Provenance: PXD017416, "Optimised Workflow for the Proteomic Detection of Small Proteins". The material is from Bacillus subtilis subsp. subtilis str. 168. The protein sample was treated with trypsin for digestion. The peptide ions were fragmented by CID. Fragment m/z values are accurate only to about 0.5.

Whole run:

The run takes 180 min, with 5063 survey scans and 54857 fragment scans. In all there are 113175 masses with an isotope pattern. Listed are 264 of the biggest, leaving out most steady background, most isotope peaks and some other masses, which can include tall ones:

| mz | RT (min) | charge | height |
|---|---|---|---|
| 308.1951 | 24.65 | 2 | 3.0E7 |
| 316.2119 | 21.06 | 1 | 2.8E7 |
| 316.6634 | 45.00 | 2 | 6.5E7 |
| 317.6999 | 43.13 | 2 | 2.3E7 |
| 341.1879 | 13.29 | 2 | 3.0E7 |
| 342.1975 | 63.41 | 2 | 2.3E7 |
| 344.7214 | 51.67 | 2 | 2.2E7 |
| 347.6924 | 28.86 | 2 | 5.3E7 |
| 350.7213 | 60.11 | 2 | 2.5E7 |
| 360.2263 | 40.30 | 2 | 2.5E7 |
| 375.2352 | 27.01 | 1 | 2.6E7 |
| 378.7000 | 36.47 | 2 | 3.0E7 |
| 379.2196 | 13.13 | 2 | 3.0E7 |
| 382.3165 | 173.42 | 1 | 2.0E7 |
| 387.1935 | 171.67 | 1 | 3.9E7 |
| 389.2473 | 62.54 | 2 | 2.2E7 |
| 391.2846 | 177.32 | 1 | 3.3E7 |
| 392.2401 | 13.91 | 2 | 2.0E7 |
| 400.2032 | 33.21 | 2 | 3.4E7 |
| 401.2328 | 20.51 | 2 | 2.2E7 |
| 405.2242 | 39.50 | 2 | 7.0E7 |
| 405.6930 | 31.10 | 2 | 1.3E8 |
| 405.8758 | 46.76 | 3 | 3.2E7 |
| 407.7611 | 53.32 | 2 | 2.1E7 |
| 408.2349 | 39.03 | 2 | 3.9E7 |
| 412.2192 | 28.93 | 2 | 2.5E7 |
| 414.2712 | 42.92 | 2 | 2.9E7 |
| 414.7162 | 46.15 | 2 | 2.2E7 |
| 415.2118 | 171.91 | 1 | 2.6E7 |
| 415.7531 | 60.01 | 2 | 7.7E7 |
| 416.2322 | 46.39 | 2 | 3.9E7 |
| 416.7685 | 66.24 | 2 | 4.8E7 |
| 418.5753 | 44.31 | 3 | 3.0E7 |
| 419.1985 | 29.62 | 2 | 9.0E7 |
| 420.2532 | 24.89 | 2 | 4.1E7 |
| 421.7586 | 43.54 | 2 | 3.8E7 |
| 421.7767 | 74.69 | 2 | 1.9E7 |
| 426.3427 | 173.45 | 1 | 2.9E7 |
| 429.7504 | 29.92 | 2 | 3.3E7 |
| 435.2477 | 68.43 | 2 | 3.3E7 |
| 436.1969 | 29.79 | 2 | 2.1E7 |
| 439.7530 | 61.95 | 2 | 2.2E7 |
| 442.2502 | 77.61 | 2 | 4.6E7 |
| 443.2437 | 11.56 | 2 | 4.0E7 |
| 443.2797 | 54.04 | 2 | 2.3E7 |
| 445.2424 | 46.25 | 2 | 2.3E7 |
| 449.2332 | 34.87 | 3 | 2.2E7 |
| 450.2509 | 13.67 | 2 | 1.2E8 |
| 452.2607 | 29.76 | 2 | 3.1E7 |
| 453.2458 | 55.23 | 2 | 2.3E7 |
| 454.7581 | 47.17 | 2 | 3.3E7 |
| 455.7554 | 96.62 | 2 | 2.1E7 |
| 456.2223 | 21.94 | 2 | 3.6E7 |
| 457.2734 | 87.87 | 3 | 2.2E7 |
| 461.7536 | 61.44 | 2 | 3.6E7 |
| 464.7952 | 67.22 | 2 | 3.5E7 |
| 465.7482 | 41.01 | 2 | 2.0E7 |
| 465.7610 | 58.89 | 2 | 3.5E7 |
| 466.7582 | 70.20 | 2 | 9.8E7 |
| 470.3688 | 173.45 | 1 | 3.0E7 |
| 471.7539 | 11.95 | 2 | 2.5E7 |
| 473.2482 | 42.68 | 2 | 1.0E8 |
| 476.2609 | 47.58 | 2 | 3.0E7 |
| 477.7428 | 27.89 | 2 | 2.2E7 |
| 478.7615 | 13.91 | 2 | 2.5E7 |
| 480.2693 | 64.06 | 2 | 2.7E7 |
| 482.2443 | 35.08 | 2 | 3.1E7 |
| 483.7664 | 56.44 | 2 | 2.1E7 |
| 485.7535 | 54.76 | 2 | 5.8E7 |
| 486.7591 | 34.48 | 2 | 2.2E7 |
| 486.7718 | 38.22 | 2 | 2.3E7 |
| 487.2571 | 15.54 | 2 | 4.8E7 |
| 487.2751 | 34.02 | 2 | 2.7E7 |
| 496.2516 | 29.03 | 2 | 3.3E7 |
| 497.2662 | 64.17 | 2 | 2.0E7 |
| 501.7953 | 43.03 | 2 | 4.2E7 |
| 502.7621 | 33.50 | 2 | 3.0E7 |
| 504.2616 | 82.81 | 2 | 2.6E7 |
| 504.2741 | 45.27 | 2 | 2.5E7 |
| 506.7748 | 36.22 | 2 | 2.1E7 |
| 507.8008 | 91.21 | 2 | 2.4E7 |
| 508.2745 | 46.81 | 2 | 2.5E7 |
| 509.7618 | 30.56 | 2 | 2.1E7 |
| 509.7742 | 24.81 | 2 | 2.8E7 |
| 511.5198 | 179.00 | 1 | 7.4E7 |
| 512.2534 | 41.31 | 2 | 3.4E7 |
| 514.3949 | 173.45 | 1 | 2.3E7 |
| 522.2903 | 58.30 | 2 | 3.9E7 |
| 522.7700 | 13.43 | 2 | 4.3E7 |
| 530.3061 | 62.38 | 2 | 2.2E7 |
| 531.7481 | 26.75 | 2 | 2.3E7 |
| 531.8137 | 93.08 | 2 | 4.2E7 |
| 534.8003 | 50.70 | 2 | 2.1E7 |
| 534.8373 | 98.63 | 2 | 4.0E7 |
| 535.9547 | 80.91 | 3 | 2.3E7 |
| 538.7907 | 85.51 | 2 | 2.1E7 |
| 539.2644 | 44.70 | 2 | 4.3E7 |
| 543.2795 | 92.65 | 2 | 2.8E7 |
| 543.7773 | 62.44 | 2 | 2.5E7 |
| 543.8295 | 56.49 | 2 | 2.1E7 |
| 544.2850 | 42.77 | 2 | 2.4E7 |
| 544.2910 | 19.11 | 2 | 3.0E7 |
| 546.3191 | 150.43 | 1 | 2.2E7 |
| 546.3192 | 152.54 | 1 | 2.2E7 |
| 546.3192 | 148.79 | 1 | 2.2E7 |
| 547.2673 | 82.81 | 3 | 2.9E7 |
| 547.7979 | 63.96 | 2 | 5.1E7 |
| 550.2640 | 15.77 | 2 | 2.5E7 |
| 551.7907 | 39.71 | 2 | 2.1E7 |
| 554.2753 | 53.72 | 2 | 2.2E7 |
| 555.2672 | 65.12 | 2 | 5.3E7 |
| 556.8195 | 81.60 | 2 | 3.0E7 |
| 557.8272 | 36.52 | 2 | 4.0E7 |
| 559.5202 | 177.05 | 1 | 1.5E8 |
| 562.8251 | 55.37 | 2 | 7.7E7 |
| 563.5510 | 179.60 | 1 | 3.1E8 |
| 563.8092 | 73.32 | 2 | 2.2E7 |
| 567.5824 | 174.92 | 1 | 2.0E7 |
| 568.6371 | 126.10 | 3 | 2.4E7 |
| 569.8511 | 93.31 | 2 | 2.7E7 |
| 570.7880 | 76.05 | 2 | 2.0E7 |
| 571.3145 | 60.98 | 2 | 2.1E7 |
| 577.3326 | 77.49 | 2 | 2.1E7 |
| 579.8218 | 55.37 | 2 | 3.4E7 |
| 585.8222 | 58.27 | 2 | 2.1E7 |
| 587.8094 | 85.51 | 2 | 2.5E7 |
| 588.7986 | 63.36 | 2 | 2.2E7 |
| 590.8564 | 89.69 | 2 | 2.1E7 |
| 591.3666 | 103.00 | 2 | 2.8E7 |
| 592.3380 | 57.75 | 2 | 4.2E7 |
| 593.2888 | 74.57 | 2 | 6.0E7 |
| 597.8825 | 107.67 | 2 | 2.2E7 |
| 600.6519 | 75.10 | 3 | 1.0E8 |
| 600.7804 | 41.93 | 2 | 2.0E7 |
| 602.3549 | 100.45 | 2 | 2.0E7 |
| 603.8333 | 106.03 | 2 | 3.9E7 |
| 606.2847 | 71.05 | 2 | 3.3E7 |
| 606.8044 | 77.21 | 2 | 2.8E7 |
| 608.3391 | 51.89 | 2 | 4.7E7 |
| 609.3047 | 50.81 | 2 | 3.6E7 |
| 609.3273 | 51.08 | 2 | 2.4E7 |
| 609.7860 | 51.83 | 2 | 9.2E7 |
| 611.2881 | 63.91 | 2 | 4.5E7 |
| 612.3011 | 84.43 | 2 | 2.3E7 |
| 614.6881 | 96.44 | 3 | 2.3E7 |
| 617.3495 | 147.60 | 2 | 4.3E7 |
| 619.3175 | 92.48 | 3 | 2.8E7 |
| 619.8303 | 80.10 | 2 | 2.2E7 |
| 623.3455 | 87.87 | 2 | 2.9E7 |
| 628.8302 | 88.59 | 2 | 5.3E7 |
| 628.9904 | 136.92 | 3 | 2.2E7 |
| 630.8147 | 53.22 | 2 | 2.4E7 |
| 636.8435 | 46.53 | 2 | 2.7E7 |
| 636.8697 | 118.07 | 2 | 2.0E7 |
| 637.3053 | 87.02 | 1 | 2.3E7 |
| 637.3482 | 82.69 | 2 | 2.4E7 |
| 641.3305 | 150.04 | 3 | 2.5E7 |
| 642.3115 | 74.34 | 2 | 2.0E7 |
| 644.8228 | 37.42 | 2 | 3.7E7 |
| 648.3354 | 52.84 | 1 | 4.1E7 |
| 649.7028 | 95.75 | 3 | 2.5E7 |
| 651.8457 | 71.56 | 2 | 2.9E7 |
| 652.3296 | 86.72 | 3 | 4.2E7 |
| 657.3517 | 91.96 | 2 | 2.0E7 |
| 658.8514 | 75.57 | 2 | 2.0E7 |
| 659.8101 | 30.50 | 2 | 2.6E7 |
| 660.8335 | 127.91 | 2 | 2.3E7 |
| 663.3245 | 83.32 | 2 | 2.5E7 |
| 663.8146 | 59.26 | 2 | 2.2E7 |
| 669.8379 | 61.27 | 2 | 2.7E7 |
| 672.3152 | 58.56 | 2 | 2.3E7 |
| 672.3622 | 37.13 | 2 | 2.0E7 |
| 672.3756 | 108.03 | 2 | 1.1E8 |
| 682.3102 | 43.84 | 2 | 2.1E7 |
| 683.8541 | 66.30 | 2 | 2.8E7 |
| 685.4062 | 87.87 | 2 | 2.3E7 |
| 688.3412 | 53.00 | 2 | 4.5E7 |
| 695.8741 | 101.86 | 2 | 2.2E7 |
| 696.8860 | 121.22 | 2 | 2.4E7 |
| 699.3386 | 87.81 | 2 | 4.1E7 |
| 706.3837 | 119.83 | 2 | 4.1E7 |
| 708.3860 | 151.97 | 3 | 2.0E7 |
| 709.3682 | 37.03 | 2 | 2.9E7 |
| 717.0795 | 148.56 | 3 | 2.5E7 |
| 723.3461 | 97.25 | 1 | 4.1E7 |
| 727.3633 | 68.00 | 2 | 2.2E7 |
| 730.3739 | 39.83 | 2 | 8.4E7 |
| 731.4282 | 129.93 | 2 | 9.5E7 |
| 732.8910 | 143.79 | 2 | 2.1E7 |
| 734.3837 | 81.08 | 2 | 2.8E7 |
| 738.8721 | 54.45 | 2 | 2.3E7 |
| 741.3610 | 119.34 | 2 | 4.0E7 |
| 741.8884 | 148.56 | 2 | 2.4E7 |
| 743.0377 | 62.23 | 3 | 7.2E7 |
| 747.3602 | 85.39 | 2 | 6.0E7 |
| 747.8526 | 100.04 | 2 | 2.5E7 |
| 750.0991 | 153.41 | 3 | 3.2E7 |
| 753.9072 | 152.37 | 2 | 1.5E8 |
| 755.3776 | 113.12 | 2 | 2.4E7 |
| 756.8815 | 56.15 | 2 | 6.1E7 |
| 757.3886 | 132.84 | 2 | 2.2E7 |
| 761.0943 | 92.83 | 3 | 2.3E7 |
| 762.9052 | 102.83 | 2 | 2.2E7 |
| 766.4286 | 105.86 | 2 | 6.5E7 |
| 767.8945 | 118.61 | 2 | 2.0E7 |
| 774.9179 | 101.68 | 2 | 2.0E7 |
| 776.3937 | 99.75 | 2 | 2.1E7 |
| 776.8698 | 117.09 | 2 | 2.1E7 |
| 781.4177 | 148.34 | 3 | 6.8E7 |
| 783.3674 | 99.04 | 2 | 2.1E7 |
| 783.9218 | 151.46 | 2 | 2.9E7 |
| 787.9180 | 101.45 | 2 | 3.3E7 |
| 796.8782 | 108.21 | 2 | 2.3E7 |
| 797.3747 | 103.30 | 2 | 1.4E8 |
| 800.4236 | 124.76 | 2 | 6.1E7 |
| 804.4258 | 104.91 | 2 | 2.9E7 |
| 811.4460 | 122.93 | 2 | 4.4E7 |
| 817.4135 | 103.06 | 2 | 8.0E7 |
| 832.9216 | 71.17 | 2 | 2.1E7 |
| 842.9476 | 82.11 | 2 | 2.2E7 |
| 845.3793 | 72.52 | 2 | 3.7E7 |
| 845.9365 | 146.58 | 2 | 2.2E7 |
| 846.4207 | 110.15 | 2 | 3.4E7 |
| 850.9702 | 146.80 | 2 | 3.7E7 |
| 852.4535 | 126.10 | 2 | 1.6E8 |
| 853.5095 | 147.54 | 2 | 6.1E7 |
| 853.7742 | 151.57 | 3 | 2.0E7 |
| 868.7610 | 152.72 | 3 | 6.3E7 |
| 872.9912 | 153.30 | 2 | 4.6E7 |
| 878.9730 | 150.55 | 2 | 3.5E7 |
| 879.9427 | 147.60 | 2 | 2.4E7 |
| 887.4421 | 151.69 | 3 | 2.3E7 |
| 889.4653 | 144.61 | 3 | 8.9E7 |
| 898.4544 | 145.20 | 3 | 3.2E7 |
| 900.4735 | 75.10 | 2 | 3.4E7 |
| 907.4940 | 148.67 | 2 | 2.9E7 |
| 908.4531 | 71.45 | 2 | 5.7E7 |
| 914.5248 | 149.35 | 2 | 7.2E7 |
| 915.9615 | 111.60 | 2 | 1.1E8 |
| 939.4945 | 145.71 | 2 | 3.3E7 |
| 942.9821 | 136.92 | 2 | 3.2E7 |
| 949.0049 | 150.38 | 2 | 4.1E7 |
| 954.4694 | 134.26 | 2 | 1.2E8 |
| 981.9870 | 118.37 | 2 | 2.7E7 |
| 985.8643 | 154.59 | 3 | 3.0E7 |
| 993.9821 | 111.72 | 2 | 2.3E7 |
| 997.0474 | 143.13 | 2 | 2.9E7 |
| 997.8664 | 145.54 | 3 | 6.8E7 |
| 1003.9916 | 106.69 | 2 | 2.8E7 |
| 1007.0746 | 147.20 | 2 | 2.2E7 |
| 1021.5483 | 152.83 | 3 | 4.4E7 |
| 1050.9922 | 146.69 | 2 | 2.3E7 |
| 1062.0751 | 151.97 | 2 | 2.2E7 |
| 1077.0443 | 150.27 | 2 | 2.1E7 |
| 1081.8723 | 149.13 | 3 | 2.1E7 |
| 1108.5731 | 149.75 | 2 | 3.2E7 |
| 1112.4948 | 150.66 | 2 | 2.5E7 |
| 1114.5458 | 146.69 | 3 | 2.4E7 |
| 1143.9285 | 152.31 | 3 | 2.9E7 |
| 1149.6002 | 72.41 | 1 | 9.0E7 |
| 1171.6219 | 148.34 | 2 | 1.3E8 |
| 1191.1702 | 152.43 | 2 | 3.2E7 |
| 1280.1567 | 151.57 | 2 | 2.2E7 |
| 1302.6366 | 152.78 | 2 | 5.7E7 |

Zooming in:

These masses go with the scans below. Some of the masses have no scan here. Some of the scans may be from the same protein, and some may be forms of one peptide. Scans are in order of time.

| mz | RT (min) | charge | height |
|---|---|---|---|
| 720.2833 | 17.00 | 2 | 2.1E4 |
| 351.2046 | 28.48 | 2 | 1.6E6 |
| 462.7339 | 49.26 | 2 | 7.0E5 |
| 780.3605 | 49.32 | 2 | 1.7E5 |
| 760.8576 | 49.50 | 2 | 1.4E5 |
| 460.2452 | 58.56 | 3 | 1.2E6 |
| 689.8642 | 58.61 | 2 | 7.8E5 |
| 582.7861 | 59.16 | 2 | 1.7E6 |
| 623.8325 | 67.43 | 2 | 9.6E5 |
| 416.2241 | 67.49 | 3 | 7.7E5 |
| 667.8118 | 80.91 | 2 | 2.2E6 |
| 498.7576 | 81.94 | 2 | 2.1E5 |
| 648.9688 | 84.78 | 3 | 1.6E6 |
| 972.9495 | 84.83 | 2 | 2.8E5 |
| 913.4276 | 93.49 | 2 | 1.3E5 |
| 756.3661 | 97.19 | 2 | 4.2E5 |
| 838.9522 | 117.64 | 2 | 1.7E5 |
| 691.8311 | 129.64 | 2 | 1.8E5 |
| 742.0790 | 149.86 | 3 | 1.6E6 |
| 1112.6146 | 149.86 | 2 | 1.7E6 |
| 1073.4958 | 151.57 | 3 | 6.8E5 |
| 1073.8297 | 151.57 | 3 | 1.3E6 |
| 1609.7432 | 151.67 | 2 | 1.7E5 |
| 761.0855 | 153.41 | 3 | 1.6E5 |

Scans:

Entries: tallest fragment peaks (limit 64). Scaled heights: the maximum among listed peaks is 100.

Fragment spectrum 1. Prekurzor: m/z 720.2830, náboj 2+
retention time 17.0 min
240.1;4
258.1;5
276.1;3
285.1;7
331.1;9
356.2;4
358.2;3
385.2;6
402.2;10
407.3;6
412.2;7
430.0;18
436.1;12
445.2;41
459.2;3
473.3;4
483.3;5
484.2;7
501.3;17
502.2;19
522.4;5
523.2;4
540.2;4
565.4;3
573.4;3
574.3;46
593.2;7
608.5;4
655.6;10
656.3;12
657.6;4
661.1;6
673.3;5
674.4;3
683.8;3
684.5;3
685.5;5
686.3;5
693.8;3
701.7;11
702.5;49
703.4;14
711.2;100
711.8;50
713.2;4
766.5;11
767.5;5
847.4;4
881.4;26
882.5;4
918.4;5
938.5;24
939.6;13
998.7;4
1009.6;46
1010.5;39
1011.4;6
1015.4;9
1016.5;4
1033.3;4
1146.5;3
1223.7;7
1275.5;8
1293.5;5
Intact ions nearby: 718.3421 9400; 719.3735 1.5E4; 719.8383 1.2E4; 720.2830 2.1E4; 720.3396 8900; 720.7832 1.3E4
Peak labels: 258.1 [y2-H2O]; 276.1 [y2]; 402.2 [a3]; 407.3 [y3]; 412.2 [b3-H2O]; 430.0 [b3]; 522.4 [y4]; 574.3 [y9++]; 593.2 [y5]; 655.6 [y10++]; 711.2 [precursor-H2O++]; 847.4 [b6]; 881.4 [y7]; 882.5 [y7 isotope]; 918.4 [b7]; 1015.4 [b8-H2O]; 1016.5 [b8-H2O isotope]; 1033.3 [b8]; 1146.5 [b9-H2O]; 1275.5 [b10-H2O]
Candidates:
- EYHEC(+57.02)QADMEK (99%)
Protein: Phage shock protein A homolog (ydjF, P54617)

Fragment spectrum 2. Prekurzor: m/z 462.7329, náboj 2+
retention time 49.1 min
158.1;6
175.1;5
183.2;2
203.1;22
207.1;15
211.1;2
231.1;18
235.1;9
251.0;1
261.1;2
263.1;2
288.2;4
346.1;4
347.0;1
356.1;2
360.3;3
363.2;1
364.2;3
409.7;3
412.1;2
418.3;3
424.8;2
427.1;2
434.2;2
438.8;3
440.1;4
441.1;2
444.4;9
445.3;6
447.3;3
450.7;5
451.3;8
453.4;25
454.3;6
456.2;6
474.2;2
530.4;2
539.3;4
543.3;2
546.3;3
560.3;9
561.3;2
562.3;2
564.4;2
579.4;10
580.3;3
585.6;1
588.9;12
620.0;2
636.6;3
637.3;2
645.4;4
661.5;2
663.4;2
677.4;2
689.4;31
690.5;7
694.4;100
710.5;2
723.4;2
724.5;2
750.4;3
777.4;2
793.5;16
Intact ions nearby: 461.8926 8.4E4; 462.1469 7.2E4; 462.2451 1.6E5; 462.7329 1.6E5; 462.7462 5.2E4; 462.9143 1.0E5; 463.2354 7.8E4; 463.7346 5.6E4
Peak labels: 158.1 [y1-NH3]; 175.1 [y1]; 203.1 [a2]; 231.1 [b2]; 288.2 [y2]; 346.1 [b3]; 451.3 [y3]; 456.2 [b4-H2O]; 474.2 [b4]; 579.4 [y4]; 580.3 [y4 isotope]; 637.3 [b5]; 677.4 [y5-NH3]; 694.4 [y5]; 750.4 [b6]; 793.5 [y6]
Candidates:
- MVDQYLR (99%)
Protein: Phage shock protein A homolog (ydjF, P54617)

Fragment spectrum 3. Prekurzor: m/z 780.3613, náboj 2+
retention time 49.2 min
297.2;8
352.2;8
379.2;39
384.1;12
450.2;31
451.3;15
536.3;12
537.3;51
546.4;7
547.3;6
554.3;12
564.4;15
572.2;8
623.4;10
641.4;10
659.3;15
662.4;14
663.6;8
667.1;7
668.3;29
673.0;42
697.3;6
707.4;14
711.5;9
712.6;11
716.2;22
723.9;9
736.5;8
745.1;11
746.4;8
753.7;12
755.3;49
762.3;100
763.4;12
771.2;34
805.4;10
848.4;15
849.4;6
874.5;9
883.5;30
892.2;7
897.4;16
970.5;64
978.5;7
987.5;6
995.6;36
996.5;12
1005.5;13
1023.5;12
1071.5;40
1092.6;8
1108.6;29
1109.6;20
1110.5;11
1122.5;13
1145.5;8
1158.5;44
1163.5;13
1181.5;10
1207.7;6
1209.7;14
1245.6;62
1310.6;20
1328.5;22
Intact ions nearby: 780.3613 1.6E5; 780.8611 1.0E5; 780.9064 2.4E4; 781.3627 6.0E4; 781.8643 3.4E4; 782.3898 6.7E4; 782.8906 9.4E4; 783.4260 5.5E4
Peak labels: 297.2 [b4-H2O]; 379.2 [y3]; 384.1 [b5-H2O]; 450.2 [y4]; 536.3 [y10++]; 537.3 [y5]; 572.2 [b7-H2O]; 623.4 [y12++]; 659.3 [b8-H2O]; 668.3 [y6]; 673.0 [y13++]; 755.3 [y7]; 771.2 [precursor-H2O++]; 805.4 [b9]; 874.5 [b10-H2O]; 883.5 [y8]; 970.5 [y9]; 1005.5 [b11-H2O]; 1023.5 [b11]; 1071.5 [y10]; 1092.6 [b12-H2O]; 1110.5 [b12]; 1158.5 [y11]; 1163.5 [b13-H2O]; 1181.5 [b13]; 1245.6 [y12]; 1310.6 [b14-H2O]; 1328.5 [b14]
Candidates:
- GASVSSTSQSMSAFGR (99%)
Protein: Phage shock protein A homolog (ydjF, P54617)

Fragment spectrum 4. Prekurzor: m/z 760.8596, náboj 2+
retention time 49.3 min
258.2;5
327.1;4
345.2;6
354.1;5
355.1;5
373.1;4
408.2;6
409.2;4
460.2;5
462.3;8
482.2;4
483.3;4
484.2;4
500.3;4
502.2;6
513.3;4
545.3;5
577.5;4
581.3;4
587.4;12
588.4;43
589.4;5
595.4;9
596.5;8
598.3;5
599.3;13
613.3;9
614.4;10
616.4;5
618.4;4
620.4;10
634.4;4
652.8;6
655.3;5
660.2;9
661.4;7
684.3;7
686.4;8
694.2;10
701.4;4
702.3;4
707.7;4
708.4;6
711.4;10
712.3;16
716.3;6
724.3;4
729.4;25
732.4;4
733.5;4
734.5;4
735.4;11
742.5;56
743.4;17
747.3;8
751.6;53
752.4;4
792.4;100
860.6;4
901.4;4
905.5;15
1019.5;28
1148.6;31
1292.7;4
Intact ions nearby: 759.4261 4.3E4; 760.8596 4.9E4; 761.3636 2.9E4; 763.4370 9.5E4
Peak labels: 258.2 [y2-H2O]; 345.2 [a4]; 373.1 [b4]; 462.3 [y4]; 502.2 [b5]; 545.3 [y5-H2O]; 588.4 [a6]; 598.3 [b6-H2O]; 599.3 [b6-NH3]; 616.4 [b6]; 620.4 [y6]; 711.4 [b7-H2O]; 712.3 [b7-NH3]; 729.4 [b7]; 735.4 [y7]; 751.6 [precursor-H2O++]; 792.4 [y8]; 901.4 [b9]; 905.5 [y9]; 1019.5 [y10]; 1148.6 [y11]
Candidates:
- TDGVENIGDGTSVEK (99%)
Protein: Iron(3+)-hydroxamate-binding protein FhuD (fhuD, P37580) (or a close relative)

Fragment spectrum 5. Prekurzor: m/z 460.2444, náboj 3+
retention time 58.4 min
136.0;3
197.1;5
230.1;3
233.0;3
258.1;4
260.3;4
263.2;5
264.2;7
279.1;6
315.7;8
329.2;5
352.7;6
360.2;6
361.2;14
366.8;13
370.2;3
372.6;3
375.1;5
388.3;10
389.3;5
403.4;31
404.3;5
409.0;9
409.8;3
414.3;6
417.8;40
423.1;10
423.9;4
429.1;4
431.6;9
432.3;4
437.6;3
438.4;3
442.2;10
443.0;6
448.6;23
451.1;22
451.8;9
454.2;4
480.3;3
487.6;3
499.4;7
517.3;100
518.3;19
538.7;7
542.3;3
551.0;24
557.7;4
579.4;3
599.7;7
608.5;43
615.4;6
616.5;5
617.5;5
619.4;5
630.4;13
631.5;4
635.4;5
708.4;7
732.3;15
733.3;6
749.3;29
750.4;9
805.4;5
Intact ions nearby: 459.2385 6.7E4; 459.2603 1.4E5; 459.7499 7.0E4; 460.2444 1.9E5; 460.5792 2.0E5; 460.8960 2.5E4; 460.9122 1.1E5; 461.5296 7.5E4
Peak labels: 260.3 [y2]; 279.1 [b2]; 315.7 [y5++]; 388.3 [y3]; 423.1 [b7-H2O++ or b7-NH3++]; 431.6 [b7++]; 517.3 [y4]; 518.3 [y4 isotope]; 551.0 [y9++]; 608.5 [y10++]; 630.4 [y5]; 631.5 [y5 isotope]; 635.4 [b5]; 732.3 [b6-NH3]; 733.3 [b6-NH3 isotope]; 749.3 [b6]; 750.4 [b6 isotope]
Candidates:
- YDKLDNIEQLK (99%)
Protein: Iron(3+)-hydroxamate-binding protein FhuD (fhuD, P37580)

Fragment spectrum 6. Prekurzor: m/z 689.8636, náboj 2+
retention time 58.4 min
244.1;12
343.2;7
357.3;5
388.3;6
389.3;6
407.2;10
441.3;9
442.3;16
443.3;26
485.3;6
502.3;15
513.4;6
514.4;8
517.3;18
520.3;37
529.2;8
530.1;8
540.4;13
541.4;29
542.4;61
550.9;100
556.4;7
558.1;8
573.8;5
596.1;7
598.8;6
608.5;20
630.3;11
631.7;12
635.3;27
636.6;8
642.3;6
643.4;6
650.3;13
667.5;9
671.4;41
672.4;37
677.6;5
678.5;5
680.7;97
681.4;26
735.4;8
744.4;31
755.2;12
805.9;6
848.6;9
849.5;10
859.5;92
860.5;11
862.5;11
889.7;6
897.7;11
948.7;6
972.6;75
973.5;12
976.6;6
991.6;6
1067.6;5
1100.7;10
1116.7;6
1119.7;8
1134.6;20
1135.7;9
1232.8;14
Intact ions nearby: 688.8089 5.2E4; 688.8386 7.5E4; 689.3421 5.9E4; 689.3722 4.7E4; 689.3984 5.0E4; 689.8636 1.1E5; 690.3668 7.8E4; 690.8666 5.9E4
Same neutral mass as scan 5, in a different charge state and at about the same time. Recurring here: that scan's b5, y3, y4, y5 and y9++.
Peak labels: 388.3 [y3]; 407.2 [b3]; 502.3 [b4-H2O]; 517.3 [y4]; 520.3 [b4]; 550.9 [y9++]; 630.3 [y5]; 635.3 [b5]; 680.7 [precursor-H2O++]; 744.4 [y6]; 859.5 [y7]; 860.5 [y7 isotope]; 862.5 [b7]; 972.6 [y8]; 991.6 [b8]; 1100.7 [y9]; 1119.7 [b9]; 1232.8 [b10]
Candidates:
- YDKLDNIEQLK (99%)
Protein: Iron(3+)-hydroxamate-binding protein FhuD (fhuD, P37580)

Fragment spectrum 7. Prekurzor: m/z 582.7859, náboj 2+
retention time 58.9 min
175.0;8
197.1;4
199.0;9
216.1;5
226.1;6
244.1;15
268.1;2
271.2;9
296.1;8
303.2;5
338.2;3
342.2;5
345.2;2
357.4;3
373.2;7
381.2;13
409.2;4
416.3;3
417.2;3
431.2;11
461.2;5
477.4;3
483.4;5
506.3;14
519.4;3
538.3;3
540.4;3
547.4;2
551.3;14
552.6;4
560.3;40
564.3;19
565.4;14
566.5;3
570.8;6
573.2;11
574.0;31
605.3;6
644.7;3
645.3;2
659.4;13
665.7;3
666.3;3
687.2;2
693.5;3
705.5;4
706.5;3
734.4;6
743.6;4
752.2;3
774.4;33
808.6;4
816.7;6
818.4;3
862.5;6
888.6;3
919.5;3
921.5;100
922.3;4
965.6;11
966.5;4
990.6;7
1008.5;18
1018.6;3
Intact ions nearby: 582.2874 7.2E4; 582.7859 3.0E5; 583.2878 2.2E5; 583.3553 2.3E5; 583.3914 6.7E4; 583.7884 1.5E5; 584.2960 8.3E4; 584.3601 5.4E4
Peak labels: 175.0 [y1]; 216.1 [a2]; 244.1 [b2]; 303.2 [y3]; 373.2 [b3-H2O]; 431.2 [y4]; 461.2 [y8++]; 506.3 [b4]; 560.3 [y5]; 574.0 [precursor-H2O++]; 605.3 [b5]; 659.4 [y6]; 734.4 [b6]; 774.4 [y7]; 862.5 [b7]; 919.5 [b8]; 921.5 [y8]; 922.3 [y8 isotope]; 1008.5 [y9]
Candidates:
- (+57.02)-VSFDVEQGAR (85%)
Protein: Cold shock protein CspC (cspC, P39158)

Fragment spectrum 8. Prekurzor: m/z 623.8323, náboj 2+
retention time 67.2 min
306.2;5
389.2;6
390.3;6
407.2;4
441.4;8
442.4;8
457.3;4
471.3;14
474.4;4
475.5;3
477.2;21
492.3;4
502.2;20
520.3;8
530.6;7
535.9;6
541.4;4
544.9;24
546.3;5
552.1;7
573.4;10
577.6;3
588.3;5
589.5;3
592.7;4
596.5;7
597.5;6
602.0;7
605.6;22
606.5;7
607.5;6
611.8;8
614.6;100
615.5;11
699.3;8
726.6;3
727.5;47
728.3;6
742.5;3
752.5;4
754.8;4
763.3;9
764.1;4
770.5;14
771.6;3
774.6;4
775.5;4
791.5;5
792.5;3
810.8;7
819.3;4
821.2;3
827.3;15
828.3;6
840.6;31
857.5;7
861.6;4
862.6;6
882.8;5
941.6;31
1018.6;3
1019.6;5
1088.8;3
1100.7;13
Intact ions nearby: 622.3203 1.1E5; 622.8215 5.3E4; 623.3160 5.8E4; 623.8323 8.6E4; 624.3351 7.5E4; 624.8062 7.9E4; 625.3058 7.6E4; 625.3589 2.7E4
Peak labels: 306.2 [b3]; 389.2 [b4-H2O]; 390.3 [y3]; 407.2 [b4]; 471.3 [y8++]; 477.2 [y4]; 492.3 [a5]; 502.2 [b5-H2O]; 520.3 [b5]; 544.9 [y9++]; 573.4 [y10++]; 596.5 [y5-H2O]; 727.5 [y6]; 728.3 [y6 isotope]; 742.5 [a7]; 752.5 [b7-H2O]; 770.5 [b7]; 771.6 [b7 isotope]; 840.6 [y7]; 857.5 [b8]; 941.6 [y8]; 1100.7 [b10]
Candidates:
- TGFTLIHSGWK (99%)
Protein: Uncharacterized protein YndB (yndB, O31806)

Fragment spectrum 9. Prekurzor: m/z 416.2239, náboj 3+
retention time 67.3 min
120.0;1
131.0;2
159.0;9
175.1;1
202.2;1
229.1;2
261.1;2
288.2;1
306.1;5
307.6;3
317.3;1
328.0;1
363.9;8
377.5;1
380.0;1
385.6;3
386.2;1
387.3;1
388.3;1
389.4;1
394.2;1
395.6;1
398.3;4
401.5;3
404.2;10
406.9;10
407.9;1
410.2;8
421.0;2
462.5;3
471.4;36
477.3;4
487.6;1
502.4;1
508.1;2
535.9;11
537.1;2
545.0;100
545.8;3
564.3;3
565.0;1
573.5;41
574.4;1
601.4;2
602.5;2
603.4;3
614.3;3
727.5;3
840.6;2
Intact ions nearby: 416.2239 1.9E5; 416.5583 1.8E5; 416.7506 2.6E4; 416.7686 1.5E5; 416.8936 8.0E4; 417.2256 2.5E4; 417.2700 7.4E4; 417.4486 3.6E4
Same neutral mass as scan 8, in a different charge state and at about the same time. Shared peaks include scan 8's b3, y4, y6, y8++, y9++ and y10++.
Peak labels: 261.1 [b5++]; 306.1 [b3]; 307.6 [y5++]; 363.9 [y9+++]; 385.6 [b7++]; 410.2 [precursor-H2O+++]; 462.5 [y8-H2O++]; 471.4 [y8++]; 477.3 [y4]; 535.9 [y9-H2O++]; 545.0 [y9++]; 564.3 [y10-H2O++]; 573.5 [y10++]; 614.3 [y5]; 727.5 [y6]
Candidates:
- TGFTLIHSGWK (99%)
Protein: Uncharacterized protein YndB (yndB, O31806)

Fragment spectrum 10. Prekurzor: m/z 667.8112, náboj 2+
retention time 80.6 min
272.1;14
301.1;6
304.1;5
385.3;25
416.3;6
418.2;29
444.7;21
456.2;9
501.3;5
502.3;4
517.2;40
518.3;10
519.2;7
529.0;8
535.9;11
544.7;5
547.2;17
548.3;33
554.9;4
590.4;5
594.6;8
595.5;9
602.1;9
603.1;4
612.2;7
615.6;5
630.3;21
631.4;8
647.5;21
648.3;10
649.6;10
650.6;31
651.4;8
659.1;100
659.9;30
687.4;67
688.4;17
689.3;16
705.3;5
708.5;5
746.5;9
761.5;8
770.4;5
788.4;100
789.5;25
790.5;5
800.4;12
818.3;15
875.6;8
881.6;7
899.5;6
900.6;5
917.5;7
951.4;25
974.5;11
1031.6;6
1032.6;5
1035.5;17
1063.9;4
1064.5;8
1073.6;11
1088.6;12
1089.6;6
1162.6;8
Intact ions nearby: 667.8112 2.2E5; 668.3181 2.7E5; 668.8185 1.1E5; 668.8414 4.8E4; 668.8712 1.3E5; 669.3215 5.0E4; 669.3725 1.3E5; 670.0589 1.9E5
Peak labels: 418.2 [y3]; 517.2 [y4]; 518.3 [y4 isotope]; 535.9 [y10-H2O++]; 547.2 [b5]; 630.3 [y5]; 631.4 [y5 isotope]; 648.3 [b6]; 659.1 [precursor-H2O++]; 687.4 [y6]; 688.4 [y6 isotope]; 705.3 [b7]; 770.4 [y7-H2O]; 788.4 [y7]; 789.5 [y7 isotope]; 800.4 [b8-H2O]; 818.3 [b8]; 899.5 [b9-H2O]; 917.5 [b9]; 974.5 [y8]; 1088.6 [y10]; 1089.6 [y10 isotope]
Candidates:
- MDGGWTGIVNER (99%)
Protein: Uncharacterized protein YndB (yndB, O31806)

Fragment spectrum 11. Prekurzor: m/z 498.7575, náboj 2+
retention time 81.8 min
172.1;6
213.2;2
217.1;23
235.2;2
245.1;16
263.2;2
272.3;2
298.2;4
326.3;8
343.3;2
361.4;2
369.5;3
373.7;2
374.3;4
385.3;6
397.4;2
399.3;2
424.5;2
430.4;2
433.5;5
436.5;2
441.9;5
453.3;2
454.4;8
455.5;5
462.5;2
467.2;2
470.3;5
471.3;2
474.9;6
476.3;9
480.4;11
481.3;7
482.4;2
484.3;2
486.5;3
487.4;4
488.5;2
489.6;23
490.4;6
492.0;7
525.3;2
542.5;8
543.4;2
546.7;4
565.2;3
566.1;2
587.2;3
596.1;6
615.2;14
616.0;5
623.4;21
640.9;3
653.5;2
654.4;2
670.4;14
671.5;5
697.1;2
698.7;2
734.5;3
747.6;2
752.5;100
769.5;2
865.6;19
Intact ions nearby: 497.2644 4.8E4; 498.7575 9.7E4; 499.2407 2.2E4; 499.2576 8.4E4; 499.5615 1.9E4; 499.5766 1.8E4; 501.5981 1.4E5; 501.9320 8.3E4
Peak labels: 217.1 [a2]; 245.1 [b2]; 343.3 [y3-H2O]; 361.4 [y3]; 374.3 [b3]; 476.3 [y4]; 489.6 [precursor-H2O++]; 623.4 [y5]; 734.5 [y6-H2O]; 752.5 [y6]; 865.6 [y7]
Candidates:
- MLEFDTIK (85%)
Protein: Mini-ribonuclease 3 (mrnC, O31418)

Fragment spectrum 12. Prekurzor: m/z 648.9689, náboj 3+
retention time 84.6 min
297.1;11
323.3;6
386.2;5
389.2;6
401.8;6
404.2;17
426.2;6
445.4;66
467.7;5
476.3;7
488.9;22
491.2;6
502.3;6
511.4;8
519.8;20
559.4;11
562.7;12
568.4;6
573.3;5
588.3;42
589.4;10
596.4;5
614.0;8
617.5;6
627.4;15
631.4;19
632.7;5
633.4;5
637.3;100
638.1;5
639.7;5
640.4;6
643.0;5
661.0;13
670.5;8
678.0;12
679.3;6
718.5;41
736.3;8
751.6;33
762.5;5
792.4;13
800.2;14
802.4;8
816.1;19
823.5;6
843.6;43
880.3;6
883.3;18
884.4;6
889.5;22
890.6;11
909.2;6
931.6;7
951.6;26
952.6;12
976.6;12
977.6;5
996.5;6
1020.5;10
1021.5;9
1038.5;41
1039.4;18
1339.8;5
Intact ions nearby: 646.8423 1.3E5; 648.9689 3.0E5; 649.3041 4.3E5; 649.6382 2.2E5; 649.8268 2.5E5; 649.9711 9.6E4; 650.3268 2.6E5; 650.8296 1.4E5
Peak labels: 297.1 [b3-H2O]; 323.3 [y6++]; 386.2 [y3-H2O]; 404.2 [y3]; 426.2 [b4-H2O]; 445.4 [y8++]; 476.3 [b8-H2O++]; 488.9 [y9++]; 491.2 [y4]; 519.8 [b9-H2O++]; 568.4 [b10-H2O++]; 573.3 [b5-H2O]; 588.3 [y5]; 589.4 [y5 isotope]; 643.0 [precursor-H2O+++]; 670.5 [b12-H2O++]; 678.0 [y12++]; 679.3 [b12++]; 751.6 [y13++]; 762.5 [b14-H2O++]; 792.4 [y7]; 816.1 [y14++]; 823.5 [b7-H2O]; 889.5 [y8]; 890.6 [y8 isotope]; 976.6 [y9]; 977.6 [y9 isotope]; 1038.5 [b9-H2O]; 1039.4 [b9-H2O isotope]
Candidates:
- EGQEFHLQSPFGPSPC(+57.02)K (99%)
Protein: Uncharacterized protein YndB (yndB, O31806)

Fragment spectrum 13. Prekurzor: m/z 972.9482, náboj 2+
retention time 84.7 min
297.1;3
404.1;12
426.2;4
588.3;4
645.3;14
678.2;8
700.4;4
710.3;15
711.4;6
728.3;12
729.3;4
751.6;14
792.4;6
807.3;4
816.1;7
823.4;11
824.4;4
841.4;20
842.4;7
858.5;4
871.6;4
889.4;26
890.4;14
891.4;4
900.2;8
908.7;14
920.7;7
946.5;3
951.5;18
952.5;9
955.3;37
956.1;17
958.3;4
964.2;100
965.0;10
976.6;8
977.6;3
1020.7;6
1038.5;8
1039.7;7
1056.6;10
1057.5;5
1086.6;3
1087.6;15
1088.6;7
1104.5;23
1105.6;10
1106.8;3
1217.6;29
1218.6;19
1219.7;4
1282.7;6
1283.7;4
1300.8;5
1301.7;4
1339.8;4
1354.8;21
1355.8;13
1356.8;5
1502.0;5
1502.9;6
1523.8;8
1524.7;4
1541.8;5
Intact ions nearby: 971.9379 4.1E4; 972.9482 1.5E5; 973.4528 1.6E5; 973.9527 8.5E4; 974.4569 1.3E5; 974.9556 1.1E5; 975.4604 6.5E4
Same neutral mass as scan 12, at another charge and at about the same time. Recurring here: that scan's y3, y5, y7, y8, y12++, y13++ and y14++.
Peak labels: 297.1 [b3-H2O]; 404.1 [y3]; 426.2 [b4-H2O]; 588.3 [y5]; 645.3 [y6]; 678.2 [y12++]; 700.4 [a6]; 710.3 [b6-H2O]; 728.3 [b6]; 729.3 [b6 isotope]; 751.6 [y13++]; 792.4 [y7]; 816.1 [y14++]; 823.4 [b7-H2O]; 841.4 [b7]; 842.4 [b7 isotope]; 889.4 [y8]; 890.4 [y8 isotope]; 908.7 [y16++]; 951.5 [b8-H2O]; 952.5 [b8-H2O isotope]; 964.2 [precursor-H2O++]; 1038.5 [b9-H2O]; 1056.6 [b9]; 1057.5 [b9 isotope]; 1086.6 [y10-H2O]; 1087.6 [y10-NH3]; 1088.6 [y10-NH3 isotope]; 1104.5 [y10]; 1105.6 [y10 isotope]; 1217.6 [y11]; 1218.6 [y11 isotope]; 1282.7 [b11-H2O]; 1354.8 [y12]; 1355.8 [y12 isotope]; 1523.8 [b14-H2O]; 1541.8 [b14]
Candidates:
- EGQEFHLQSPFGPSPC(+57.02)K (99%)
Protein: Uncharacterized protein YndB (yndB, O31806)

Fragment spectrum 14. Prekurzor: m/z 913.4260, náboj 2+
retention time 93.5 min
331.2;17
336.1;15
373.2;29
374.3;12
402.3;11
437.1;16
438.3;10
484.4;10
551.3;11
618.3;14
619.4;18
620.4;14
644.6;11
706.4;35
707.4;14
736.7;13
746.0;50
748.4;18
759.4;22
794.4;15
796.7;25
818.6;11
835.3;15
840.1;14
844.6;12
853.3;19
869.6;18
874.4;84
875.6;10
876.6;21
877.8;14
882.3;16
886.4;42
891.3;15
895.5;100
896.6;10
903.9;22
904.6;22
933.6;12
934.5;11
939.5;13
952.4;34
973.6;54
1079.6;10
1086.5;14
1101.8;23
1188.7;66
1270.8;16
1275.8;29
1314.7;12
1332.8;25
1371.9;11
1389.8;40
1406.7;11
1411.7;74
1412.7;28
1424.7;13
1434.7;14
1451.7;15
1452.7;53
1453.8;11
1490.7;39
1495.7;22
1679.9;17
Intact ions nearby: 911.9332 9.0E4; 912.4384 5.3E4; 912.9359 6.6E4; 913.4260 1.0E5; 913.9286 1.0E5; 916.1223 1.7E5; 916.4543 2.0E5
Peak labels: 331.2 [y3]; 336.1 [b2]; 402.3 [y4]; 437.1 [b3]; 551.3 [b5]; 644.6 [y6]; 746.0 [y15++]; 759.4 [y7]; 835.3 [b8-H2O]; 853.3 [b8]; 874.4 [y8]; 875.6 [y8 isotope]; 904.6 [precursor-H2O++]; 952.4 [b9]; 973.6 [y9]; 1101.8 [y10]; 1188.7 [y11]; 1275.8 [y12]; 1314.7 [y13-H2O]; 1332.8 [y13]; 1389.8 [y14]; 1406.7 [b13-H2O]; 1424.7 [b13]; 1490.7 [y15]; 1495.7 [b14]; 1679.9 [b16]
Candidates:
- (+57.02)-YDTGGSSQVDDELAALK (60%)
- YD(+57.02)TGGSSQVDDELAALK (10%)
Same sequence; the site is what is uncertain.
Protein: Phage shock protein A homolog (ydjF, P54617), if the peptide is right

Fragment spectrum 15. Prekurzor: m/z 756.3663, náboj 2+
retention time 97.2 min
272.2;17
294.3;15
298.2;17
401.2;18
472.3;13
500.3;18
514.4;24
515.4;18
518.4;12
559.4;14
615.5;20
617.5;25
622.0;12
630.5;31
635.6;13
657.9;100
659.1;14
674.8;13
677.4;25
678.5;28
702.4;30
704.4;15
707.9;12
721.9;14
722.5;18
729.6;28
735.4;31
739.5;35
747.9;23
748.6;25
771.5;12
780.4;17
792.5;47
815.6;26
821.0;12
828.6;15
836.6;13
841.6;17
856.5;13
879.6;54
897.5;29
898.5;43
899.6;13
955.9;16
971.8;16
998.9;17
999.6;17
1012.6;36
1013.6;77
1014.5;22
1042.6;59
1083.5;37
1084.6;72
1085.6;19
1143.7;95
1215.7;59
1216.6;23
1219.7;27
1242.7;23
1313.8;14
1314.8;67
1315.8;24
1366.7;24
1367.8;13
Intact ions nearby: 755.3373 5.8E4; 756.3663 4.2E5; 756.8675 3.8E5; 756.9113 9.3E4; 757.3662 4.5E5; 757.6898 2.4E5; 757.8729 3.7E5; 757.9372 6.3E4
Peak labels: 294.3 [y2]; 298.2 [b3]; 401.2 [a4]; 472.3 [a5]; 500.3 [b5]; 514.4 [y4]; 615.5 [b6]; 677.4 [y5]; 897.5 [y7]; 1012.6 [y8]; 1083.5 [y9]; 1313.8 [y11]
Candidates:
- VVVMADGYYGYFK (90%)
Protein: Iron(3+)-hydroxamate-binding protein FhuD (fhuD, P37580)

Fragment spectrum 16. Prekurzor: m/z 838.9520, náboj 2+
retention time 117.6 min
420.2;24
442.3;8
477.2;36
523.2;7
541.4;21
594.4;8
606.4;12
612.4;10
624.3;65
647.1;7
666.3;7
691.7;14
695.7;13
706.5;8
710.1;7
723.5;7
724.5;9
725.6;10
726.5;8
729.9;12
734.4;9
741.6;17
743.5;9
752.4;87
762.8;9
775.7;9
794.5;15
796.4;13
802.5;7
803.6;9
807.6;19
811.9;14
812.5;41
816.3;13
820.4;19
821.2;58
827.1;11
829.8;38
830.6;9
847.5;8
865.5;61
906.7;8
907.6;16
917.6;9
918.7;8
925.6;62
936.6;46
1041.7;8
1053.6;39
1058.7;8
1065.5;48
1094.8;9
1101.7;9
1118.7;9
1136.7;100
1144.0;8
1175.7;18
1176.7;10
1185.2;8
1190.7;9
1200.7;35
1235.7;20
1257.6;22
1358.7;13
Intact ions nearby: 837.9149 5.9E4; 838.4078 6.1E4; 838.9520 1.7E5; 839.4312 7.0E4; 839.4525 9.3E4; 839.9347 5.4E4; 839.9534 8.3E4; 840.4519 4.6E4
Peak labels: 420.2 [y4]; 442.3 [b4]; 477.2 [y5]; 523.2 [b5-H2O]; 541.4 [b5]; 594.4 [b6-H2O]; 606.4 [y6-H2O]; 612.4 [b6]; 624.3 [y6]; 723.5 [b7-H2O]; 724.5 [b7-NH3]; 734.4 [y7-H2O]; 741.6 [b7]; 752.4 [y7]; 794.5 [b8-H2O]; 812.5 [b8]; 829.8 [precursor-H2O++]; 847.5 [y8-H2O]; 865.5 [y8]; 907.6 [b9-H2O]; 925.6 [b9]; 936.6 [y9]; 1053.6 [b10]; 1065.5 [y10]; 1136.7 [y11]; 1200.7 [b11]; 1235.7 [y12]; 1257.6 [b12]; 1358.7 [b13]
Candidates:
- LSQLVAEAIQFGTSGR (99%)
Protein: Mini-ribonuclease 3 (mrnC, O31418)

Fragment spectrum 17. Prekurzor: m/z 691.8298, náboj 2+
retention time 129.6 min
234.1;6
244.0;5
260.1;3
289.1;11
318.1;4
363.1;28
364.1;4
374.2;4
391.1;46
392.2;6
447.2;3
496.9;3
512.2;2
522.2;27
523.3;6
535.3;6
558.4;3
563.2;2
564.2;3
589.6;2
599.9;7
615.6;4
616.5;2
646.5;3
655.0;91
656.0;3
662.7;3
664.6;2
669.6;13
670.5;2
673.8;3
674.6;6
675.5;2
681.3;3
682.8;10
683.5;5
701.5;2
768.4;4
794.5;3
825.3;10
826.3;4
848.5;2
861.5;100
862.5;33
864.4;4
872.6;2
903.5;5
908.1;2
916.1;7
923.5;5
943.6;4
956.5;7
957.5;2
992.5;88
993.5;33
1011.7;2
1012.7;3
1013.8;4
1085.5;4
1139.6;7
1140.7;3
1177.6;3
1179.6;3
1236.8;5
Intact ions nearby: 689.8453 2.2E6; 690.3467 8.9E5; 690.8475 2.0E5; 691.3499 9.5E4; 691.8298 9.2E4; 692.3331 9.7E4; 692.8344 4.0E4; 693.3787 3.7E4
Peak labels: 244.0 [b1]; 260.1 [y2]; 363.1 [a2]; 391.1 [b2]; 392.2 [b2 isotope]; 522.2 [b3]; 523.3 [b3 isotope]; 535.3 [y4]; 682.8 [precursor-H2O++]; 848.5 [b6]; 861.5 [y7]; 862.5 [y7 isotope]; 992.5 [y8]; 993.5 [y8 isotope]; 1139.6 [y9]; 1140.7 [y9 isotope]
Candidates:
- (+57.02)-WFMPNDFQLK (90%)
Protein: Uncharacterized protein YndB (yndB, O31806)

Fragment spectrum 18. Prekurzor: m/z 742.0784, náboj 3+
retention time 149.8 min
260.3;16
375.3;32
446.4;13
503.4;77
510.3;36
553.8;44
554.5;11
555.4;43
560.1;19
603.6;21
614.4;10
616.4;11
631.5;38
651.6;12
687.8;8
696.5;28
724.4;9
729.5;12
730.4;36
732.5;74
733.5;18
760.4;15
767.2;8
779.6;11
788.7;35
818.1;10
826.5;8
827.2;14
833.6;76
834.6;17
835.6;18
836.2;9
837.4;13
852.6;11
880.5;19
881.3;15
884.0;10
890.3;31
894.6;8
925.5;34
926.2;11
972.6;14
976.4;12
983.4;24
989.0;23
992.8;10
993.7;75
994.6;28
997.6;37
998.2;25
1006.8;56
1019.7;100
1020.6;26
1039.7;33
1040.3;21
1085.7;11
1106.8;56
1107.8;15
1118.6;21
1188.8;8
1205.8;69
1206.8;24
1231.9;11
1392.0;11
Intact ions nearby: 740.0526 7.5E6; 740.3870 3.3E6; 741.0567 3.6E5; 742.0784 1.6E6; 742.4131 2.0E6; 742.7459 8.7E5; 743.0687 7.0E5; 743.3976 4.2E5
Peak labels: 260.3 [y2]; 375.3 [y3]; 446.4 [y4]; 503.4 [y5]; 510.3 [y9++]; 553.8 [b10++]; 555.4 [b5]; 560.1 [y10++]; 603.6 [b11++]; 614.4 [y6-NH3]; 616.4 [y11++]; 631.5 [y6]; 696.5 [b12++]; 729.5 [y13++]; 732.5 [y7]; 733.5 [y7 isotope]; 788.7 [b14-H2O++]; 826.5 [y15-H2O++]; 833.6 [y8]; 834.6 [y8 isotope]; 835.6 [y15++]; 852.6 [a8 or b15-H2O++]; 880.5 [b8]; 890.3 [b16++]; 925.5 [b17++]; 983.4 [b18++]; 993.7 [b9]; 994.6 [b9 isotope]; 1006.8 [y18++]; 1019.7 [y9]; 1020.6 [y9 isotope]; 1039.7 [b19++]; 1106.8 [b10]; 1107.8 [b10 isotope]; 1118.6 [y10]; 1188.8 [b11-NH3]; 1205.8 [b11]; 1206.8 [b11 isotope]; 1392.0 [b12]
Candidates:
- VIDLNPDLIIVWTTQGADIK (99%)
Protein: Iron(3+)-hydroxamate-binding protein FhuD (fhuD, P37580)

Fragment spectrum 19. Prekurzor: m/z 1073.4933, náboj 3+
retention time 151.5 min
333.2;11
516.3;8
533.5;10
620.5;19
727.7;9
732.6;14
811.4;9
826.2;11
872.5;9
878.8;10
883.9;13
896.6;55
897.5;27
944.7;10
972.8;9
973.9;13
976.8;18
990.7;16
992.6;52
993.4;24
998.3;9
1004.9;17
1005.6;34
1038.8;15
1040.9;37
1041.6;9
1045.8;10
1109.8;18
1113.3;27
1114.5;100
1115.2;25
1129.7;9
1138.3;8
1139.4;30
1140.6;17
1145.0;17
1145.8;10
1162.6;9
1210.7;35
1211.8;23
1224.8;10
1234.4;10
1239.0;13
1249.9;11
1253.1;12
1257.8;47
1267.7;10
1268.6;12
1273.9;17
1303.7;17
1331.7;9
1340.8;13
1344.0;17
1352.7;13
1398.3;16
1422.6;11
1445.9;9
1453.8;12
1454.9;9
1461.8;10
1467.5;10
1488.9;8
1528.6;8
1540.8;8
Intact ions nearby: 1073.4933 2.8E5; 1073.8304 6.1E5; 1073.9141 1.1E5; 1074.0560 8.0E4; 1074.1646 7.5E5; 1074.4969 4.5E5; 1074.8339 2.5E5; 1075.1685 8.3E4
Peak labels: 333.2 [y2]; 533.5 [y4]; 620.5 [y5]; 727.7 [y14++]; 883.9 [b16++]; 896.6 [y7]; 897.5 [y7 isotope]; 976.8 [y18++]; 992.6 [b9]; 993.4 [b9 isotope]; 998.3 [b19++]; 1040.9 [y20++]; 1109.8 [y10]; 1114.5 [y21++]; 1210.7 [b11]; 1211.8 [b11 isotope]; 1224.8 [y11]; 1267.7 [b12]; 1344.0 [b26++]; 1453.8 [y14]; 1454.9 [y14 isotope]; 1540.8 [y15]
Candidates:
- LPDFAGDYIFAGPWQSGGDDGGVFESSIWK (90%)
Protein: Iron(3+)-hydroxamate-binding protein FhuD (fhuD, P37580)

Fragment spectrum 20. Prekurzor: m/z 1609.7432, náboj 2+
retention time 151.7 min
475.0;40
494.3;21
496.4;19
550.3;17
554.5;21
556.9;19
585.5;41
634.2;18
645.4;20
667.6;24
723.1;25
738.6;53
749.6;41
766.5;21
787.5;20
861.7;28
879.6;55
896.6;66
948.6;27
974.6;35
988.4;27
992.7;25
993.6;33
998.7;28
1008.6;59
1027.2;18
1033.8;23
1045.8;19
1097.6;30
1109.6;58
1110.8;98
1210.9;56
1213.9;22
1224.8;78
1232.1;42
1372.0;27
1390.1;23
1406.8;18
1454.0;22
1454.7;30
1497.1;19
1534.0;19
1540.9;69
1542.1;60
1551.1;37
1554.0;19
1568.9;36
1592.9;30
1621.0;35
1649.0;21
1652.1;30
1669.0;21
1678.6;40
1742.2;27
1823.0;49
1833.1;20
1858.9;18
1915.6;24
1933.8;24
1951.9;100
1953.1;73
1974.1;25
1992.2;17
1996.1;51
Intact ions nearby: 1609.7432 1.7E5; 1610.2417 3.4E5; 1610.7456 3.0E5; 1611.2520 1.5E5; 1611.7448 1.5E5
Same neutral mass as scan 19, at another charge and at about the same time. The peaks in common include that scan's b9, b11, y7, y10, y11, y14 and y15.
Peak labels: 749.6 [y6]; 861.7 [b8-H2O]; 879.6 [b8]; 896.6 [y7]; 974.6 [b9-H2O]; 992.7 [b9]; 1109.6 [y10]; 1210.9 [b11]; 1224.8 [y11]; 1454.0 [y14]; 1540.9 [y15]; 1551.1 [b14]; 1669.0 [y16]; 1823.0 [b17]; 1951.9 [y18]; 1953.1 [y18 isotope]
Candidates:
- LPDFAGDYIFAGPWQSGGDDGGVFESSIWK (90%)
Protein: Iron(3+)-hydroxamate-binding protein FhuD (fhuD, P37580)

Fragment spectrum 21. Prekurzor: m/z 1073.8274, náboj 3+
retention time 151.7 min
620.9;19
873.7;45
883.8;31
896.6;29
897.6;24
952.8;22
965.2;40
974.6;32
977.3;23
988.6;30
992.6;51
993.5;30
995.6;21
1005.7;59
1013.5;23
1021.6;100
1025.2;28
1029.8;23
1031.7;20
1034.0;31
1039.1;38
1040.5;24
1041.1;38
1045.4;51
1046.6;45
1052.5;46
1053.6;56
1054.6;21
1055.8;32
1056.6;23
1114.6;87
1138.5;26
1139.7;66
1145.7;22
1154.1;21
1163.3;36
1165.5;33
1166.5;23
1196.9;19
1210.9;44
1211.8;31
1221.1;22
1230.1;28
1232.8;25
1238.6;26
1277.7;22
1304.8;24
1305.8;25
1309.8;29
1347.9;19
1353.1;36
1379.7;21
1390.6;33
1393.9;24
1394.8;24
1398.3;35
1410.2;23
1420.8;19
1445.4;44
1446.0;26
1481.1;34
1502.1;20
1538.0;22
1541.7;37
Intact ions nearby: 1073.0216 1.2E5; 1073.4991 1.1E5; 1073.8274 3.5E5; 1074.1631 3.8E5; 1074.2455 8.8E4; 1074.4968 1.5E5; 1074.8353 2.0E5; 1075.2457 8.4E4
Peak labels: 883.8 [b16++]; 896.6 [y7]; 974.6 [b9-H2O]; 977.3 [y18++]; 992.6 [b9]; 993.5 [b9 isotope]; 995.6 [y8]; 1005.7 [y19++]; 1041.1 [y20++]; 1052.5 [y9]; 1114.6 [y21++]; 1139.7 [b10]; 1379.7 [y13-NH3]
Candidates:
- LPDFAGDYIFAGPWQ(+0.98)SGGDDGGVFESSIWK (40%)
Protein: Iron(3+)-hydroxamate-binding protein FhuD (fhuD, P37580), if the peptide is right

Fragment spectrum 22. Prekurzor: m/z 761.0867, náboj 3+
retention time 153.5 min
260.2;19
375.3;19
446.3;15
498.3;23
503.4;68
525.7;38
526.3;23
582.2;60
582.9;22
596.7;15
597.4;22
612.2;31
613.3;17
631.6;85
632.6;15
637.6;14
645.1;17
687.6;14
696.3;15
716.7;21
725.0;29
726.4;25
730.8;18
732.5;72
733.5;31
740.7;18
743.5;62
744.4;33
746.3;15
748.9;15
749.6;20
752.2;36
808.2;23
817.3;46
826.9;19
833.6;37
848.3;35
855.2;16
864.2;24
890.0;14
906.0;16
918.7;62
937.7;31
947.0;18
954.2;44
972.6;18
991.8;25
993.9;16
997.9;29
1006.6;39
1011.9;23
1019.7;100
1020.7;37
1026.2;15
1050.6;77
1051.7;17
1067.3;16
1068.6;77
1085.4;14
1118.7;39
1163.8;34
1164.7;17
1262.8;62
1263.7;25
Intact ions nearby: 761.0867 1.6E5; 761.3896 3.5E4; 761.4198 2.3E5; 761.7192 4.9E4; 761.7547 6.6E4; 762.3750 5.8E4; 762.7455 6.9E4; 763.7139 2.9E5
Relative to scan 18, the neutral mass is about 57.02 Da heavier. Shared peaks include that scan's y4, y5, y6, y7, y8, y9, y10 and y18++. Moved by the same mass, divided by the ion's charge: scan 18's b8 to 937.7, b9 to 1050.6, b10 to 1163.8, b11 to 1262.8, b12++ to 725.0.
Peak labels: 260.2 [y2]; 375.3 [y3]; 446.3 [y4]; 498.3 [b4]; 503.4 [y5]; 631.6 [y6]; 632.6 [y6 isotope]; 725.0 [b12++]; 732.5 [y7]; 733.5 [y7 isotope]; 817.3 [b14-H2O++]; 833.6 [y8]; 890.0 [b15++]; 918.7 [b16++]; 937.7 [b8]; 954.2 [b17++]; 1006.6 [y18++]; 1011.9 [b18++]; 1019.7 [y9]; 1020.7 [y9 isotope]; 1050.6 [b9]; 1051.7 [b9 isotope]; 1068.6 [b19++]; 1118.7 [y10]; 1163.8 [b10]; 1164.7 [b10 isotope]; 1262.8 [b11]; 1263.7 [b11 isotope]
Candidates:
- (+57.02)-VIDLNPDLIIVWTTQGADIK (65%)
Protein: Iron(3+)-hydroxamate-binding protein FhuD (fhuD, P37580), if the peptide is right

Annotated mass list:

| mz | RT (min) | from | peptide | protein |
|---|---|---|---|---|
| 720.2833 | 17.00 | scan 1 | EYHEC(+57.02)QADMEK | ydjF |
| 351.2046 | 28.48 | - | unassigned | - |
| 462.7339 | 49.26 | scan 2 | MVDQYLR | ydjF |
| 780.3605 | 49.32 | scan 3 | GASVSSTSQSMSAFGR | ydjF |
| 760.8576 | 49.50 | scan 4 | TDGVENIGDGTSVEK | fhuD (or a close relative) |
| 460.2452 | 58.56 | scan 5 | YDKLDNIEQLK | fhuD |
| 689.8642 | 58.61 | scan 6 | YDKLDNIEQLK | fhuD |
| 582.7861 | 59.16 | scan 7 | (+57.02)-VSFDVEQGAR | cspC |
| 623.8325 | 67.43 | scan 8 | TGFTLIHSGWK | yndB |
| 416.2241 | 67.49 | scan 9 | TGFTLIHSGWK | yndB |
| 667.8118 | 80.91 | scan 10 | MDGGWTGIVNER | yndB |
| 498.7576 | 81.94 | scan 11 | MLEFDTIK | mrnC |
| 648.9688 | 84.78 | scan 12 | EGQEFHLQSPFGPSPC(+57.02)K | yndB |
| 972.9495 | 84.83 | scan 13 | EGQEFHLQSPFGPSPC(+57.02)K | yndB |
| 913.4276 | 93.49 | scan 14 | (+57.02)-YDTGGSSQVDDELAALK (uncertain) | ydjF, if the peptide is right |
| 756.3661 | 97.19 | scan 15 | VVVMADGYYGYFK | fhuD |
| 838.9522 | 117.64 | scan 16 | LSQLVAEAIQFGTSGR | mrnC |
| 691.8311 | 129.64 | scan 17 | (+57.02)-WFMPNDFQLK | yndB |
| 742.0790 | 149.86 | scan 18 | VIDLNPDLIIVWTTQGADIK | fhuD |
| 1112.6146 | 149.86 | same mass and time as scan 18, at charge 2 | VIDLNPDLIIVWTTQGADIK | fhuD |
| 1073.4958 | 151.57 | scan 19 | LPDFAGDYIFAGPWQSGGDDGGVFESSIWK | fhuD |
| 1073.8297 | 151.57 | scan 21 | LPDFAGDYIFAGPWQ(+0.98)SGGDDGGVFESSIWK (only a guess) | fhuD, if the peptide is right |
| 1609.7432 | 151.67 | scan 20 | LPDFAGDYIFAGPWQSGGDDGGVFESSIWK | fhuD |
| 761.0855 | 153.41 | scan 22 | (+57.02)-VIDLNPDLIIVWTTQGADIK (uncertain) | fhuD, if the peptide is right |

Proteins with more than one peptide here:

- Scans 1, 2 and 3: 3 peptides of Phage shock protein A homolog (ydjF, P54617). These scans cover residues 28-34, 60-70 and 156-171 of its 227 residues. Scan 14 may belong here too.
- Scans 4, 5, 6, 15, 18, 19 and 20: 5 peptides of Iron(3+)-hydroxamate-binding protein FhuD (fhuD, P37580). These scans cover residues 61-73, 96-130, 143-153 and 247-276 of its 315 residues. 1 of the peptides could also come from a close relative. Scans 21 and 22 may belong here too.
- Scans 8, 9, 10, 12, 13 and 17: 4 peptides of Uncharacterized protein YndB (yndB, O31806). These scans cover residues 38-64, 96-106 and 126-137 of its 144 residues.
- Scans 11 and 16: 2 peptides of Mini-ribonuclease 3 (mrnC, O31418). These scans cover residues 1-8 and 121-136 of its 143 residues.